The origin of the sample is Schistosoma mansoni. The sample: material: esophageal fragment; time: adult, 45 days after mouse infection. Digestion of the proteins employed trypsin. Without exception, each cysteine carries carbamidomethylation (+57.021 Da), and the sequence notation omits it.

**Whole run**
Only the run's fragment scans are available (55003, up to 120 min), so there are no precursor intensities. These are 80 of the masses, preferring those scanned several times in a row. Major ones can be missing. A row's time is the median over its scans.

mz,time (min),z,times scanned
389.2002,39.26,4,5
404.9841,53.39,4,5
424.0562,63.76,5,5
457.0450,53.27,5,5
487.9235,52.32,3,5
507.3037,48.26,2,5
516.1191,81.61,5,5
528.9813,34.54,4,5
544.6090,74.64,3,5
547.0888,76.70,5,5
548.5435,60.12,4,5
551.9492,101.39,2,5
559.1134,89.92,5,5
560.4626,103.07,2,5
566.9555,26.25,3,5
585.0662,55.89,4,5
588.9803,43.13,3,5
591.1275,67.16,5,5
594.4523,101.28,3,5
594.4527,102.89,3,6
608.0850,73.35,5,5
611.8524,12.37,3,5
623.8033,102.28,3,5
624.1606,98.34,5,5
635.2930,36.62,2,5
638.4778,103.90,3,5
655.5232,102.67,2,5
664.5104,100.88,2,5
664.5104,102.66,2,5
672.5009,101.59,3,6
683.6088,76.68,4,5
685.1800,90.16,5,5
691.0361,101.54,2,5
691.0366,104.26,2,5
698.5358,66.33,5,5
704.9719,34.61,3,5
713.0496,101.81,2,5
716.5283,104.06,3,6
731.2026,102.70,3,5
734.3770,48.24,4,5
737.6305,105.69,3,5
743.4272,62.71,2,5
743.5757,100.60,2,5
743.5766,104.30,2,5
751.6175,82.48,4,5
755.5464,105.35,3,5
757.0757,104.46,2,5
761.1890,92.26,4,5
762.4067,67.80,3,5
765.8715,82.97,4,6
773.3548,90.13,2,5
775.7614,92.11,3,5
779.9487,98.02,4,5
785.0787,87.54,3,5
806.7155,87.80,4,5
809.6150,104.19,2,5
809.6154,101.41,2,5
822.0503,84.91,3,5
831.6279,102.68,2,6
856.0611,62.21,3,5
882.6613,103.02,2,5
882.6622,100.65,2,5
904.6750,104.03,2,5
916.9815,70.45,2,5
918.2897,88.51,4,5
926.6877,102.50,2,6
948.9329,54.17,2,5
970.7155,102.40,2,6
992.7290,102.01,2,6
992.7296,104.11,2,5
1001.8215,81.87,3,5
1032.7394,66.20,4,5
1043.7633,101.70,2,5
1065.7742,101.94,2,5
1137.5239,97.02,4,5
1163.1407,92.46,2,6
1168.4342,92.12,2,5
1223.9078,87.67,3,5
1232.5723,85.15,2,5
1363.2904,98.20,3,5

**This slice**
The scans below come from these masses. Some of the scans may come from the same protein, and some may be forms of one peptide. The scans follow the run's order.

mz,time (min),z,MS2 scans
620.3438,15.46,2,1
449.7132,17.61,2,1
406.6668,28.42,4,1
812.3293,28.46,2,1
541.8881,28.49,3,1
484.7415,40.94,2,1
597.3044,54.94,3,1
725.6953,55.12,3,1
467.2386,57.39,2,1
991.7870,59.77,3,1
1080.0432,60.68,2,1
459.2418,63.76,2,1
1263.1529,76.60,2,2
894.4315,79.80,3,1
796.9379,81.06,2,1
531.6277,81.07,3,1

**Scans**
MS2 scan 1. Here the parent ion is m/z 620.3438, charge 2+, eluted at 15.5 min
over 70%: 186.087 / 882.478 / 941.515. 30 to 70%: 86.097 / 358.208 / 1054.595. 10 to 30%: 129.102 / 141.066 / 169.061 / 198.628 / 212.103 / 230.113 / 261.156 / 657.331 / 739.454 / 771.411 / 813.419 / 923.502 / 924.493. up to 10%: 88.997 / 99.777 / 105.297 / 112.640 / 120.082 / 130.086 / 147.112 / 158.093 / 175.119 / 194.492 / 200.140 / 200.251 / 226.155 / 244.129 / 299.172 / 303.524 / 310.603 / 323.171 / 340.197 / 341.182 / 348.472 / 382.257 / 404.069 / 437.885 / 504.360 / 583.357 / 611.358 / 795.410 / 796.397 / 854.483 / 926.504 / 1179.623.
Likeliest peptide: ANISDRPKPNK
Probability correct: 99%
Identified fragments: 86.097: imm. L/I; 129.102: y1-H2O; 130.086: y1-NH3; 147.112: y1; 158.093: a2; 169.061: b2-NH3; 186.087: b2; 212.103: internal-PN; 226.155: internal-PK; 244.129: y2-NH3; 261.156: y2; 299.172: b3; 340.197: y3-H2O; 341.182: y3-NH3; 358.208: y3; 382.257: internal-RPK; 583.357: y5; 657.331: b6; 739.454: y6; 854.483: y7; 882.478: b8; 923.502: y8-H2O; 924.493: y8-NH3; 941.515: y8; 1054.595: y9

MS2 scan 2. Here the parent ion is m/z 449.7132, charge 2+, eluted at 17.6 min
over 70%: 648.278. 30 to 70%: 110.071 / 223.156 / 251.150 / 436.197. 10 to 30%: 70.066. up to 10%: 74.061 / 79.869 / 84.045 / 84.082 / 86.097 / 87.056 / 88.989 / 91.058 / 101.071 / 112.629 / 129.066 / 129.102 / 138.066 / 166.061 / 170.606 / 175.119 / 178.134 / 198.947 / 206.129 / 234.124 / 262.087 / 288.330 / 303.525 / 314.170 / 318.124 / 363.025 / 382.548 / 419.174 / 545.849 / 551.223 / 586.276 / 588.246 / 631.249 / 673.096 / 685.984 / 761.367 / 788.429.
Likeliest peptide: HLPDTCR
Probability correct: 99%
Identified fragments: 70.066: imm. P; 74.061: imm. T; 86.097: imm. L/I; 110.071: imm. H; 175.119: y1; 223.156: a2; 251.150: b2; 262.087: internal-TC; 318.124: y2-NH3; 419.174: y3-NH3; 436.197: y3; 551.223: y4; 631.249: y5-NH3; 648.278: y5; 761.367: y6

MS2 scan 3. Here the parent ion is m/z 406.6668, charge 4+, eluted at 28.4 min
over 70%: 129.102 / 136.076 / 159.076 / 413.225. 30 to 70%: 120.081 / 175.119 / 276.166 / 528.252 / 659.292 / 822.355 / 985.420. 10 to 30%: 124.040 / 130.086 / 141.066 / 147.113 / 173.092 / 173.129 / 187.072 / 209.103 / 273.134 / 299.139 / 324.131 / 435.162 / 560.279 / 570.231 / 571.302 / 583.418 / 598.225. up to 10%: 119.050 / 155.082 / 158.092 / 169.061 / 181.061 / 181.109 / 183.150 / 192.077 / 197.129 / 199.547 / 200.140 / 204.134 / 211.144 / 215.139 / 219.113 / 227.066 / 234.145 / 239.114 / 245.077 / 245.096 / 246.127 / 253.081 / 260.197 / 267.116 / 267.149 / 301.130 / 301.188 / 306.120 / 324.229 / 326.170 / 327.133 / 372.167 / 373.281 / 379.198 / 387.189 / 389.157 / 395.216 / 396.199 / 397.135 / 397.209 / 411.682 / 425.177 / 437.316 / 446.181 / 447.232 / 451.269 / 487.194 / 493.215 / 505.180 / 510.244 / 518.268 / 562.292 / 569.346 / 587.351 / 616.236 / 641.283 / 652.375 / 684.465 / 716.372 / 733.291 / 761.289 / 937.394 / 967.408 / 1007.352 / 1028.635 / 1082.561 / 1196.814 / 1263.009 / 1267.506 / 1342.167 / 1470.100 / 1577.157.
Likeliest peptide: DAEDAHYYMDHTR
Probability correct: 99%
Identified fragments: 136.076: imm. Y; 158.092: y1-NH3; 159.076: a2; 169.061: b2-H2O; 175.119: y1; 181.109: internal-AH-CO; 187.072: b2; 209.103: internal-AH; 227.066: internal-ED-H2O; 239.114: internal-HT; 245.077: internal-ED; 273.134: internal-HY-CO; 276.166: y2; 299.139: internal-YY-CO; 301.130: internal-HY; 324.131: internal-DAH; 327.133: internal-YY; 372.167: internal-AHY; 395.216: y3-H2O; 396.199: y3-NH3; 411.682: y6(2+); 413.225: y3; 487.194: internal-DAHY; 493.215: y7(2+); 510.244: y4-H2O; 528.252: y4; 641.283: y5-H2O; 659.292: y5; 822.355: y6; 967.408: y7-H2O; 985.420: y7

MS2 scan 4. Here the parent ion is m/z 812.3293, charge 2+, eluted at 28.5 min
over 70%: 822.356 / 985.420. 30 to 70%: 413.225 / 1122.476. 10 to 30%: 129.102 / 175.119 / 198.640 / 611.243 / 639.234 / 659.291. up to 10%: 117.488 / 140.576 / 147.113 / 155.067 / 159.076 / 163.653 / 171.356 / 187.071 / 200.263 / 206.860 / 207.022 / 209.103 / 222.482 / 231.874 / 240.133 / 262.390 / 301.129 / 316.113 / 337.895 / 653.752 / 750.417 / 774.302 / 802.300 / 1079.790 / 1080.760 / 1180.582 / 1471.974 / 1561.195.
The same neutral mass as scan 3, in a different charge state and at about the same time. Shared peaks include that scan's b2, y1, y3, y5, y6 and y7.
Likeliest peptide: DAEDAHYYMDHTR
Probability correct: 99%
Identified fragments: 159.076: a2; 175.119: y1; 187.071: b2; 209.103: internal-AH; 301.129: internal-HY; 316.113: b3; 413.225: y3; 611.243: a6; 639.234: b6; 659.291: y5; 774.302: a7; 802.300: b7; 822.356: y6; 985.420: y7; 1122.476: y8

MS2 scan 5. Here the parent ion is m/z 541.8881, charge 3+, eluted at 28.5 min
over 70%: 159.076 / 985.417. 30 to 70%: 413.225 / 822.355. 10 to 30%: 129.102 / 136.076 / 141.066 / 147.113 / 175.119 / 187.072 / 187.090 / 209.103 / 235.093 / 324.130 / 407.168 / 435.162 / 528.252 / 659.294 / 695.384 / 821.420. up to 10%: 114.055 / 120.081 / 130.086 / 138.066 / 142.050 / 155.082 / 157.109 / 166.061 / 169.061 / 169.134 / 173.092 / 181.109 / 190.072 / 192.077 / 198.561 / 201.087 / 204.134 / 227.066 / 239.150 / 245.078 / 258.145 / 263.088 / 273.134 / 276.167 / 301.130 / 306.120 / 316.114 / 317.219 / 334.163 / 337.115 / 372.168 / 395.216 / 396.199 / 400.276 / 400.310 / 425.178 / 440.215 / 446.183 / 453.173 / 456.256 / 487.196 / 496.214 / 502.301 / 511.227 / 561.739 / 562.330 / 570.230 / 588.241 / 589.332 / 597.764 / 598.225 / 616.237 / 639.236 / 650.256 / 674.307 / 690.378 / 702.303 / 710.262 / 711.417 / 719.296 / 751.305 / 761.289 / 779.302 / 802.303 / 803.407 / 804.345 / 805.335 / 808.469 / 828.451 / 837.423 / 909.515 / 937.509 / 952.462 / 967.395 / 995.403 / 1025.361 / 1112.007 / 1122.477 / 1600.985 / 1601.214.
The same neutral mass as scan 4, at another charge and at about the same time. Shared peaks include scan 4's b6, b7, y1, y3, y5, y6, y7 and y8.
Likeliest peptide: DAEDAHYYMDHTR
Probability correct: 99%
Identified fragments: 136.076: imm. Y; 157.109: y1-H2O; 159.076: a2; 169.061: b2-H2O; 173.092: internal-AE-CO; 175.119: y1; 181.109: internal-AH-CO; 187.072: b2; 201.087: internal-AE; 209.103: internal-AH; 227.066: internal-ED-H2O; 245.078: internal-ED; 273.134: internal-HY-CO; 276.167: y2; 301.130: internal-HY; 316.114: b3; 324.130: internal-DAH; 372.168: internal-AHY; 395.216: y3-H2O; 396.199: y3-NH3; 413.225: y3; 453.173: internal-EDAH; 487.196: internal-DAHY; 511.227: y4-NH3; 528.252: y4; 561.739: y8(2+); 639.236: b6; 659.294: y5; 719.296: y11(2+); 802.303: b7; 804.345: y6-H2O; 805.335: y6-NH3; 822.355: y6; 985.417: y7; 1122.477: y8
Looks chimeric with: VRPLNDLEK/2 at m/z 542.31, with 147.113: y1; 695.384: b6; 808.469: b7; 828.451: y7; 937.509: b8

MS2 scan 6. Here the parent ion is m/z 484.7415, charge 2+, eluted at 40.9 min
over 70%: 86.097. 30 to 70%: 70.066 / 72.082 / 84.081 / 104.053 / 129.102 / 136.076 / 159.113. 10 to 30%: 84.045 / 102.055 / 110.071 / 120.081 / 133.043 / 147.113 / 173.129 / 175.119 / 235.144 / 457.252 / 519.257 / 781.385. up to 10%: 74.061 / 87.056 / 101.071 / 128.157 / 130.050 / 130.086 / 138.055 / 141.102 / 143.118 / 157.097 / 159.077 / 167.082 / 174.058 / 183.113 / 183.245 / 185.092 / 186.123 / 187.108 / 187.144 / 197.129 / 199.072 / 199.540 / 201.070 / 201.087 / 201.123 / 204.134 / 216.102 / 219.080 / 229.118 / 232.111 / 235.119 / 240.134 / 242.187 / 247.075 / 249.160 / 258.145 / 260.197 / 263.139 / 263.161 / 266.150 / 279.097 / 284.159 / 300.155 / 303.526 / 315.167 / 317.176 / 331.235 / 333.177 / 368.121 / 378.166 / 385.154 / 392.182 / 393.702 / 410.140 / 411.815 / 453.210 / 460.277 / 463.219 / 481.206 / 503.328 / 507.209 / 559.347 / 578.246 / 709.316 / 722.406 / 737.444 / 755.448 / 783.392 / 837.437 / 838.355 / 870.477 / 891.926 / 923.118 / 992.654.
Likeliest peptide: MDYVEAIK
Probability correct: 99%
Identified fragments: 72.082: imm. V; 84.045: imm. E-H2O; 84.081: imm. K-NH3; 86.097: imm. L/I; 102.055: imm. E; 104.053: imm. M; 129.102: y1-H2O; 130.086: y1-NH3; 136.076: imm. Y; 147.113: y1; 219.080: a2; 242.187: y2-H2O; 247.075: b2; 260.197: y2; 300.155: internal-VEA; 331.235: y3; 378.166: internal-DYV; 392.182: internal-YVE; 410.140: b3; 460.277: y4; 463.219: internal-YVEA; 507.209: internal-DYVE; 559.347: y5; 722.406: y6; 837.437: y7

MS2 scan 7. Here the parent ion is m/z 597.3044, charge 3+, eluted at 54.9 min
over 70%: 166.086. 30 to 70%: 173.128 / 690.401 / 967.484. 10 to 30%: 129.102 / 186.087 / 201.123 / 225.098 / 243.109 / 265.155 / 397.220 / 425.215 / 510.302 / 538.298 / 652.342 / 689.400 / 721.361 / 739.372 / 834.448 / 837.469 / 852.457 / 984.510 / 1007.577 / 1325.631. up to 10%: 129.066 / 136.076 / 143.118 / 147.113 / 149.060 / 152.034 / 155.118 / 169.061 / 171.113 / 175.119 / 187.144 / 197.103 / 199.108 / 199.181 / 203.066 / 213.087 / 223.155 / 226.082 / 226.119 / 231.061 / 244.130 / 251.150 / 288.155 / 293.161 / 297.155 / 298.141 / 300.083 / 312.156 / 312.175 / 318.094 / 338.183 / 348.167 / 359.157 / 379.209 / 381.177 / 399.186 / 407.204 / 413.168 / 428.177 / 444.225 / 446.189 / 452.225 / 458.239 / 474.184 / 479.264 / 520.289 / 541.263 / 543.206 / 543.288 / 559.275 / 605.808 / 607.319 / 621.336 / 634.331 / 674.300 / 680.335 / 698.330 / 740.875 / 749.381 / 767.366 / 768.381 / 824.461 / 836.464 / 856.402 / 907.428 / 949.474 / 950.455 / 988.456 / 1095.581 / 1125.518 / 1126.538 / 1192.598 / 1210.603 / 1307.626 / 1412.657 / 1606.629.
Likeliest peptide: SLSHLNSLDKDDSIVF
Probability correct: 99%
Identified fragments: 166.086: y1; 173.128: a2; 197.103: internal-SH-CO; 201.123: b2; 203.066: internal-DS; 223.155: internal-HL-CO; 225.098: internal-SH; 231.061: internal-DD; 244.130: internal-DK; 251.150: internal-HL; 265.155: y2; 288.155: b3; 300.083: internal-DDS-H2O; 318.094: internal-DDS; 338.183: internal-LSH; 359.157: internal-DKD; 397.220: a4; 407.204: b4-H2O; 425.215: b4; 446.189: internal-KDDS; 452.225: internal-SHLN; 474.184: internal-DKDD; 510.302: a5; 520.289: b5-H2O; 538.298: b5; 605.808: b11(2+); 634.331: b6-H2O; 652.342: b6; 721.361: b7-H2O; 739.372: b7; 824.461: a8; 834.448: b8-H2O; 852.457: b8; 949.474: b9-H2O; 950.455: b9-NH3; 967.484: b9; 1095.581: b10; 1192.598: b11-H2O; 1210.603: b11; 1307.626: b12-H2O; 1325.631: b12; 1412.657: b13

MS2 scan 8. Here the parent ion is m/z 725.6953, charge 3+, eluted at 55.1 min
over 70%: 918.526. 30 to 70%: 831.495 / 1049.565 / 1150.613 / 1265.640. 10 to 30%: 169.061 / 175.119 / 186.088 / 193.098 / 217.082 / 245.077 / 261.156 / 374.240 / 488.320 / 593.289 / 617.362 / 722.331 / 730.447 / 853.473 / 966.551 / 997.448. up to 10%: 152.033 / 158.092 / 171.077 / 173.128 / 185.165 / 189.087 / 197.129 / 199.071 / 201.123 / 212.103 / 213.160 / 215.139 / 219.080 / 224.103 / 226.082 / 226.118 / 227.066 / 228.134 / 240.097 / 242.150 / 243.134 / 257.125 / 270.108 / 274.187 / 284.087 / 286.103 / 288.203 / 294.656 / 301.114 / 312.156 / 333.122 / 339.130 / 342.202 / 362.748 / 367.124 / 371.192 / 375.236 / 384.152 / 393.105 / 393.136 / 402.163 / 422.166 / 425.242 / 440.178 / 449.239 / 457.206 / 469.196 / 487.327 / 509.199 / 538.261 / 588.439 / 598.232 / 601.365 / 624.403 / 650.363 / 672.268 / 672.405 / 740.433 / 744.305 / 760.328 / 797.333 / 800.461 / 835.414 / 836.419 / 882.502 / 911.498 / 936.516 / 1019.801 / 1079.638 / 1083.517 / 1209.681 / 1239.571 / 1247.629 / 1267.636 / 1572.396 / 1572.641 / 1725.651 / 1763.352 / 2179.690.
Likeliest peptide: AM[+15.9949]NLENAASESIQQANLLNK
Probability correct: 90%
Identified fragments: 219.080: b2; 261.156: y2; 333.122: b3; 374.240: y3; 487.327: y4; 601.365: y5; 672.268: b6-NH3; 672.405: y6; 760.328: b7; 800.461: y7; 911.498: y8-NH3
Looks chimeric with: GQDTMSTIELSLR/2 at m/z 725.87, with 175.119: y1; 186.088: b2; 288.203: y2; 301.114: b3; 375.236: y3; 402.163: b4; 488.320: y4; 617.362: y5; 730.447: y6; 831.495: y7; 918.526: y8; 1049.565: y9; 1150.613: y10; 1265.640: y11

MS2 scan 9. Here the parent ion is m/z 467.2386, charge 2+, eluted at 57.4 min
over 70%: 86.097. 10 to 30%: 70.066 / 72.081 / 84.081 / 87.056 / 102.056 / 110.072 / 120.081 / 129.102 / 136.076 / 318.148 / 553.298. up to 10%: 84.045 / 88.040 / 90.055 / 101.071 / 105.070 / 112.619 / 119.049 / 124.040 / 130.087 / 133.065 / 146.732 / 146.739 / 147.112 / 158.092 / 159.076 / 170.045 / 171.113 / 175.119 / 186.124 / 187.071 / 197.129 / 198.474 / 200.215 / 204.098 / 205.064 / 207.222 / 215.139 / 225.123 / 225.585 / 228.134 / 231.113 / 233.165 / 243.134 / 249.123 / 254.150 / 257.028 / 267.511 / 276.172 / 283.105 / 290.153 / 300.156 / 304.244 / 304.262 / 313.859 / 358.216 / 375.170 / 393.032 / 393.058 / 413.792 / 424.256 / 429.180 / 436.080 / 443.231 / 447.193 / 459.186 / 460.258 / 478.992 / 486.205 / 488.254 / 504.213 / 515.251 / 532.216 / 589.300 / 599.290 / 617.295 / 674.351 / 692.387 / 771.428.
Likeliest peptide: M[+15.9949]GIGLELNA
Probability correct: 99%
Identified fragments: 84.045: imm. E-H2O; 86.097: imm. L/I; 87.056: imm. N; 90.055: y1; 102.056: imm. E; 187.071: y2-NH3; 204.098: y2; 205.064: b2; 228.134: internal-GIG; 254.150: b3-CH4SO; 290.153: a3; 300.156: y3-NH3; 318.148: b3; 375.170: b4; 424.256: b5-CH4SO; 460.258: a5; 488.254: b5; 553.298: b6-CH4SO; 589.300: a6; 599.290: b6-H2O; 617.295: b6

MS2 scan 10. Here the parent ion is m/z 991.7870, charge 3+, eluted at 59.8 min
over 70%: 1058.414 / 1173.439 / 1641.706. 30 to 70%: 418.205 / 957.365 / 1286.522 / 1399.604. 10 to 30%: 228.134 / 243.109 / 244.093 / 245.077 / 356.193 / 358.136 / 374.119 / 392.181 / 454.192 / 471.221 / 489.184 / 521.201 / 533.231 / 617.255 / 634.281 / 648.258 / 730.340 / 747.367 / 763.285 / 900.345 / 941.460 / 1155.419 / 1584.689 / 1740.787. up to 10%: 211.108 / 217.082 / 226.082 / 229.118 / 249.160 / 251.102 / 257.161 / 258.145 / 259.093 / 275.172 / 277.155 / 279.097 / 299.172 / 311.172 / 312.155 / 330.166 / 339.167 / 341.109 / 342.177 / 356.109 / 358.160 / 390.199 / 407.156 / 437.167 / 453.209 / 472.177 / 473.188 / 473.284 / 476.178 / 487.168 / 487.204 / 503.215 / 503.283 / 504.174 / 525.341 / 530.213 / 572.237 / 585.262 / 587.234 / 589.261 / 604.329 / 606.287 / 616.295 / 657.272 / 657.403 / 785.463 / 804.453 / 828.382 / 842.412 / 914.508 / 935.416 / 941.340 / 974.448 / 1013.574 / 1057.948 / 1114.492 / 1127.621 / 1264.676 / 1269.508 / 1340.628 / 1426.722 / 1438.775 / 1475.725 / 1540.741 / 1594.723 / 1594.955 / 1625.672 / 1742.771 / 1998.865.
Likeliest peptide: INQDYLLDEEVGGQLIDTGHDDDNRE
Probability correct: 99%
Identified fragments: 211.108: b2-NH3; 217.082: internal-DT; 228.134: b2; 229.118: internal-LD; 243.109: internal-NQ; 244.093: internal-QD; 245.077: internal-DE; 249.160: internal-YL-CO; 251.102: internal-DY-CO; 259.093: internal-EE; 277.155: internal-YL; 279.097: internal-DY; 299.172: internal-GQL; 312.155: internal-IDT-H2O; 330.166: internal-IDT; 339.167: b3-NH3; 342.177: internal-VGGQ; 356.109: internal-DEE-H2O; 356.193: b3; 358.136: internal-NQD; 358.160: internal-LDE; 374.119: internal-DEE; 392.181: internal-DYL; 407.156: internal-QDY; 418.205: y3; 453.209: b4-H2O; 454.192: b4-NH3; 471.221: b4; 473.188: internal-DEEV; 487.204: internal-LDEE; 521.201: y9-NH3(2+); 533.231: y4; 606.287: a5; 617.255: b5-NH3; 634.281: b5; 648.258: y5; 730.340: b6-NH3; 747.367: b6; 763.285: y6; 900.345: y7; 935.416: y17(2+); 957.365: y8; 1058.414: y9; 1155.419: y10-H2O; 1173.439: y10; 1269.508: y11-NH3; 1286.522: y11; 1399.604: y12; 1584.689: y14; 1641.706: y15; 1740.787: y16; 1998.865: y18

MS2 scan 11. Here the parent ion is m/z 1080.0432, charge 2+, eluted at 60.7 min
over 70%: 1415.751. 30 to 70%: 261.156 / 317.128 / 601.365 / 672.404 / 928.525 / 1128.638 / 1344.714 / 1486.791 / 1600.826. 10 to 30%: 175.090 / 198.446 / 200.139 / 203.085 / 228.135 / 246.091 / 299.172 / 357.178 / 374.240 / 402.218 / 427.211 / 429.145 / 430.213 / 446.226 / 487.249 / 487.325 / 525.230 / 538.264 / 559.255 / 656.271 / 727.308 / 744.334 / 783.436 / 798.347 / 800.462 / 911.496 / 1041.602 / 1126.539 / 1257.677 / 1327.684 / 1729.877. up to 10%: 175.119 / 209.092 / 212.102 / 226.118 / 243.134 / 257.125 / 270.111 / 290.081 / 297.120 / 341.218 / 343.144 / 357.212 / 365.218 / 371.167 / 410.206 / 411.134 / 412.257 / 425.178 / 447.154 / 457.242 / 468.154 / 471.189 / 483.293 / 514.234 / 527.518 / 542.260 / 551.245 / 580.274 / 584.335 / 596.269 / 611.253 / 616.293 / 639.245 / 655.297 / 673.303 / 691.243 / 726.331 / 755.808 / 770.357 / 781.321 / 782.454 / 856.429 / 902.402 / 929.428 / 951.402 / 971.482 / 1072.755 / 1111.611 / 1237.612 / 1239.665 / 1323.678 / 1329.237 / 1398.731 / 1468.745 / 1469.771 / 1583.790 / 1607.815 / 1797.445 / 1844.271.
Relative to scan 8, the neutral mass is about 15.99 Da lighter. Shared peaks include that scan's y2, y3, y4, y5, y6 and y7. Moved by the same mass: scan 8's b2 to 203.085, b3 to 317.128, b7 to 744.334.
Likeliest peptide: AMNLENAASESIQQANLLNK
Probability correct: 99%
Identified fragments: 175.090: a2; 200.139: internal-NL-CO; 203.085: b2; 228.135: internal-NL; 243.134: internal-LE; 246.091: internal-MN; 257.125: internal-QQ; 261.156: y2; 299.172: internal-ANL; 317.128: b3; 341.218: internal-NLL; 357.178: internal-NLE; 357.212: y3-NH3; 374.240: y3; 402.218: a4; 412.257: internal-ANLL; 430.213: b4; 457.242: internal-SIQQ; 487.325: y4; 559.255: b5; 584.335: y5-NH3; 601.365: y5; 656.271: b6-NH3; 672.404: y6; 673.303: b6; 726.331: b7-H2O; 727.308: b7-NH3; 744.334: b7; 783.436: y7-NH3; 798.347: b8-NH3; 800.462: y7; 856.429: y16-H2O(2+); 902.402: b9; 911.496: y8-NH3; 928.525: y8; 1041.602: y9; 1111.611: y10-NH3; 1128.638: y10; 1239.665: y11-H2O; 1257.677: y11; 1327.684: y12-NH3; 1344.714: y12; 1398.731: y13-NH3; 1415.751: y13; 1469.771: y14-NH3; 1486.791: y14; 1583.790: y15-NH3; 1600.826: y15; 1729.877: y16

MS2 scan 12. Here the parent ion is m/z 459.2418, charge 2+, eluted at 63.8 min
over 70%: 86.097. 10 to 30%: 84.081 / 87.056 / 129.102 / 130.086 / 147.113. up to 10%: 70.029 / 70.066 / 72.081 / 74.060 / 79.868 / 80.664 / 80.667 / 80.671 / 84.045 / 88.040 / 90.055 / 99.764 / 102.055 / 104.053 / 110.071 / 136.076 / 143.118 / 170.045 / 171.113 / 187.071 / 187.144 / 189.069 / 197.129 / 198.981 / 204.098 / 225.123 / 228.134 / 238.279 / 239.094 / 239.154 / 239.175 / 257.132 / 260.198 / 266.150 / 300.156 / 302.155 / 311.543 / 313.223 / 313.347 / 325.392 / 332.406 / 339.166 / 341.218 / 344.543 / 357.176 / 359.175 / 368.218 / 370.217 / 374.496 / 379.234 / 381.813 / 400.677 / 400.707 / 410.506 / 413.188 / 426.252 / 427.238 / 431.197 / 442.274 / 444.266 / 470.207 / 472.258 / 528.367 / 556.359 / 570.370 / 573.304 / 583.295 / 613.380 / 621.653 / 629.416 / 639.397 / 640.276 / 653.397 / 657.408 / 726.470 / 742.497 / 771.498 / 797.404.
Relative to scan 9, this peptide measures about 15.99 Da lighter. Shared peaks include scan 9's y1 and y2. Shifted by that mass: scan 9's b2 to 189.069, b3 to 302.155, b4 to 359.175, b5 to 472.258.
Likeliest peptide: MGIGLELNA
Probability correct: 98%
Identified fragments: 84.045: imm. E-H2O; 86.097: imm. L/I; 87.056: imm. N; 90.055: y1; 102.055: imm. E; 104.053: imm. M; 187.071: y2-NH3; 189.069: b2; 204.098: y2; 228.134: internal-GIG; 300.156: y3-NH3; 302.155: b3; 339.166: internal-ELN-H2O; 341.218: internal-GIGL; 357.176: internal-ELN; 359.175: b4; 444.266: a5; 472.258: b5; 583.295: b6-H2O

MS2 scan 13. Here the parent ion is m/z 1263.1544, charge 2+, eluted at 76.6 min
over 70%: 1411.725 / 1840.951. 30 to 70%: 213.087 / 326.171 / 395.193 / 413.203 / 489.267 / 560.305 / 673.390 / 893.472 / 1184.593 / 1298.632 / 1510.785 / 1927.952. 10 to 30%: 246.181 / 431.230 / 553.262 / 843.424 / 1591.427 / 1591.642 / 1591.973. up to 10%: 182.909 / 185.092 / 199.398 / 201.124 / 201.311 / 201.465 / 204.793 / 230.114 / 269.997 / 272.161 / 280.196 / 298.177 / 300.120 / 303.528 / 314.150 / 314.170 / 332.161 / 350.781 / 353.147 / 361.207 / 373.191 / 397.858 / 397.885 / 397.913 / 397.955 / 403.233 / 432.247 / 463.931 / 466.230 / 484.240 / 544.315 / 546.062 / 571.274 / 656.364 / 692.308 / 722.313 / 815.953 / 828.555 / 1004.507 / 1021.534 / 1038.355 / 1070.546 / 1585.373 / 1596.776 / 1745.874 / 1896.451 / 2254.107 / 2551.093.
Likeliest peptide: SAIPDLSPSFVINYQGYLAGADVK
Probability correct: 90%
Lower-ranked matches: SAIPDSLPSFVINYQGYLAGADVK, probability 10%
These differ by one swap of neighbours.
Identified fragments under the best match: 185.092: internal-SP; 201.124: internal-LS; 213.087: internal-PD; 246.181: y2; 272.161: b3; 298.177: internal-LSP; 314.150: internal-PSF-H2O; 326.171: internal-IPD; 332.161: internal-PSF; 361.207: y3; 413.203: internal-PDLS; 431.230: internal-PSFV; 432.247: y4; 466.230: b5-H2O; 484.240: b5; 489.267: y5; 544.315: internal-PSFVI; 560.305: y6; 656.364: y7-NH3; 673.390: y7; 893.472: y9; 1004.507: y10-NH3; 1021.534: y10; 1070.546: y20-NH3(2+); 1184.593: y11; 1298.632: y12; 1411.725: y13; 1510.785: y14

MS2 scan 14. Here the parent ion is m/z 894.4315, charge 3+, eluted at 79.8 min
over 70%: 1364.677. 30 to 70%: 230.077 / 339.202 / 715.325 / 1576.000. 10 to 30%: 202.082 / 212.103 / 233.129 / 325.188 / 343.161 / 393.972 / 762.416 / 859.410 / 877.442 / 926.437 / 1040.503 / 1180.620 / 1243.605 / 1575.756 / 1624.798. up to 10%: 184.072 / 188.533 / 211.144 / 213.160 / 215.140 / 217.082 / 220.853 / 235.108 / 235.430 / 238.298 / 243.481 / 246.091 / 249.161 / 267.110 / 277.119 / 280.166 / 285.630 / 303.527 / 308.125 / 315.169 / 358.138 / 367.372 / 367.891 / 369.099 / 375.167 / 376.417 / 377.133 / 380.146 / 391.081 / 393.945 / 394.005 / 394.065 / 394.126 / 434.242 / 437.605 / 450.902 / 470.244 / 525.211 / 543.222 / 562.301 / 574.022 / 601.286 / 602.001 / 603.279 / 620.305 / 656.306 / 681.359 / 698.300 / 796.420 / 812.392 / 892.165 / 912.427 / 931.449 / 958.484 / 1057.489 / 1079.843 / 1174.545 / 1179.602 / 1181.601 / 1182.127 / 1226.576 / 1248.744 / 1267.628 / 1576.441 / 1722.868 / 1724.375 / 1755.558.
Likeliest peptide: NDIPLQMMNPYPNLYDSLQTWK
Probability correct: 99%
Identified fragments: 202.082: a2; 230.077: b2; 315.169: a3; 325.188: internal-PNL; 339.202: internal-PLQ; 343.161: b3; 375.167: internal-NPY; 377.133: internal-MMN; 434.242: y3; 470.244: internal-PLQM; 562.301: y4; 601.286: internal-PLQMM; 603.279: internal-PNLYD; 681.359: b6; 715.325: internal-PLQMMN; 762.416: y6; 812.392: b7; 877.442: y7; 926.437: y15-H2O(2+); 1040.503: y8; 1057.489: b9; 1267.628: y10; 1364.677: y11; 1624.798: y13
Looks chimeric with: EFHEIVNGPLSEYLLNSFEIGDIVGNHASM[+15.9949]VK/4 at m/z 894.44, with 277.119: b2; 543.222: b4; 656.306: b5; 859.410: y8; 1243.605: y12

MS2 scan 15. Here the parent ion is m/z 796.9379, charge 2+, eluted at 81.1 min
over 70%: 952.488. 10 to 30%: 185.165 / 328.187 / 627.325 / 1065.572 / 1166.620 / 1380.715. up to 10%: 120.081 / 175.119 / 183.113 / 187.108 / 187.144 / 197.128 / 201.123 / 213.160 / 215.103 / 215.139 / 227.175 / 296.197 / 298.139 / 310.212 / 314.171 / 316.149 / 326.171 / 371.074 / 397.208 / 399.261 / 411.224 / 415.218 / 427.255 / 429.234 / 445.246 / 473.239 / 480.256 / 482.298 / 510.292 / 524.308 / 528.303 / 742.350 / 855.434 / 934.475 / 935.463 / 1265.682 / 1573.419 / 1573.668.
Likeliest peptide: IVDVTIPLDFFTGR
Probability correct: 99%
Identified fragments: 120.081: imm. F; 175.119: y1; 183.113: internal-VT-H2O; 185.165: a2; 187.108: internal-VD-CO; 187.144: internal-TI-CO; 197.128: internal-TI-H2O; 201.123: internal-VT; 213.160: b2; 215.103: internal-VD; 215.139: internal-TI; 298.139: internal-DVT-H2O; 314.171: internal-VDV; 316.149: internal-DVT; 326.171: internal-PLD; 328.187: b3; 399.261: a4; 415.218: internal-VDVT; 427.255: b4; 429.234: internal-DVTI; 473.239: internal-PLDF; 480.256: y4; 510.292: b5-H2O; 528.303: b5; 627.325: y5; 742.350: y6; 855.434: y7; 934.475: y8-H2O; 935.463: y8-NH3; 952.488: y8; 1065.572: y9; 1166.620: y10; 1265.682: y11; 1380.715: y12

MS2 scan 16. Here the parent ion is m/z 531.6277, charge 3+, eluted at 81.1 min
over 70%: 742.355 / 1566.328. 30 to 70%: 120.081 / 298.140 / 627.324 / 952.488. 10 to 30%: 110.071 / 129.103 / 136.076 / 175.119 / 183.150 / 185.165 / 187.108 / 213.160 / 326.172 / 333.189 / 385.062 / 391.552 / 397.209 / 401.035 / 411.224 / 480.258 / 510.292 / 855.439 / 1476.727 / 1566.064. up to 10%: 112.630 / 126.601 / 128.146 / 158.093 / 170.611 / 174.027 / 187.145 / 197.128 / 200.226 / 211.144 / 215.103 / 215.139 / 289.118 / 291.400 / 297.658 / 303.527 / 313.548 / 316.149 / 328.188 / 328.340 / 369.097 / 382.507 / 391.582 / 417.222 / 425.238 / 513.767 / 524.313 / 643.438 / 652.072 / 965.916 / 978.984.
Same neutral mass as scan 15, in a different charge state and at about the same time. Recurring here: that scan's b2, b3, y1, y4, y5, y6, y7 and y8.
Likeliest peptide: IVDVTIPLDFFTGR
Probability correct: 99%
Identified fragments: 120.081: imm. F; 158.093: y1-NH3; 175.119: y1; 183.150: internal-IP-CO; 185.165: a2; 187.108: internal-VD-CO; 187.145: internal-TI-CO; 197.128: internal-TI-H2O; 211.144: internal-IP; 213.160: b2; 215.103: internal-VD; 215.139: internal-TI; 298.140: internal-DVT-H2O; 316.149: internal-DVT; 326.172: internal-PLD; 328.188: b3; 333.189: y3; 480.258: y4; 510.292: b5-H2O; 627.324: y5; 742.355: y6; 855.439: y7; 952.488: y8

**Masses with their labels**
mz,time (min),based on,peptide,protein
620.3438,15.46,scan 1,ANISDRPKPNK,Voltage-dependent anion-selective channel protein 1 (G4VN15)
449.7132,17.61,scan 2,HLPDTCR,Putative serine/arginine rich splicing factor (A0A3Q0KE47)
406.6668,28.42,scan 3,DAEDAHYYMDHTR,Putative serine/arginine rich splicing factor (A0A3Q0KE47)
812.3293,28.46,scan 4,DAEDAHYYMDHTR,Putative serine/arginine rich splicing factor (A0A3Q0KE47)
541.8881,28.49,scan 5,DAEDAHYYMDHTR,Putative serine/arginine rich splicing factor (A0A3Q0KE47)
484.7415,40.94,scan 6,MDYVEAIK,Putative sodium/calcium exchanger (A0A3Q0KQ49)
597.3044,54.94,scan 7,SLSHLNSLDKDDSIVF,Myb domain-containing protein (A0A3Q0KHA3)
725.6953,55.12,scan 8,AM[+15.9949]NLENAASESIQQANLLNK,Myb domain-containing protein (A0A3Q0KHA3)
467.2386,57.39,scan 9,M[+15.9949]GIGLELNA,Voltage-dependent anion-selective channel protein 1 (G4VN15)
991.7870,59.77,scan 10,INQDYLLDEEVGGQLIDTGHDDDNRE,Myb domain-containing protein (A0A3Q0KHA3)
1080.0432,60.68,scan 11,AMNLENAASESIQQANLLNK,Myb domain-containing protein (A0A3Q0KHA3)
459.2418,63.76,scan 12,MGIGLELNA,Voltage-dependent anion-selective channel protein 1 (G4VN15)
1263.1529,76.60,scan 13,SAIPDLSPSFVINYQGYLAGADVK,Voltage-dependent anion-selective channel protein 1 (G4VN15)
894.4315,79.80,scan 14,NDIPLQMMNPYPNLYDSLQTWK,Myb domain-containing protein (A0A3Q0KHA3)
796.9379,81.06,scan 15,IVDVTIPLDFFTGR,Putative serine/arginine rich splicing factor (A0A3Q0KE47)
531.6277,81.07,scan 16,IVDVTIPLDFFTGR,Putative serine/arginine rich splicing factor (A0A3Q0KE47)

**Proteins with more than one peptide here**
- Scans 1, 9, 12 and 13: 3 peptides of Voltage-dependent anion-selective channel protein 1 (G4VN15). These scans cover residues 41-51, 131-154 and 272-280 of its 280 residues.
- Scans 2, 3, 4, 5, 15 and 16: 3 peptides of Putative serine/arginine rich splicing factor (A0A3Q0KE47). These scans cover residues 12-18, 32-45 and 59-71 of its 210 residues.
- Scans 7, 8, 10, 11 and 14: 4 peptides of Myb domain-containing protein (A0A3Q0KHA3). These scans cover residues 116-135, 184-209, 338-359 and 393-408 of its 409 residues.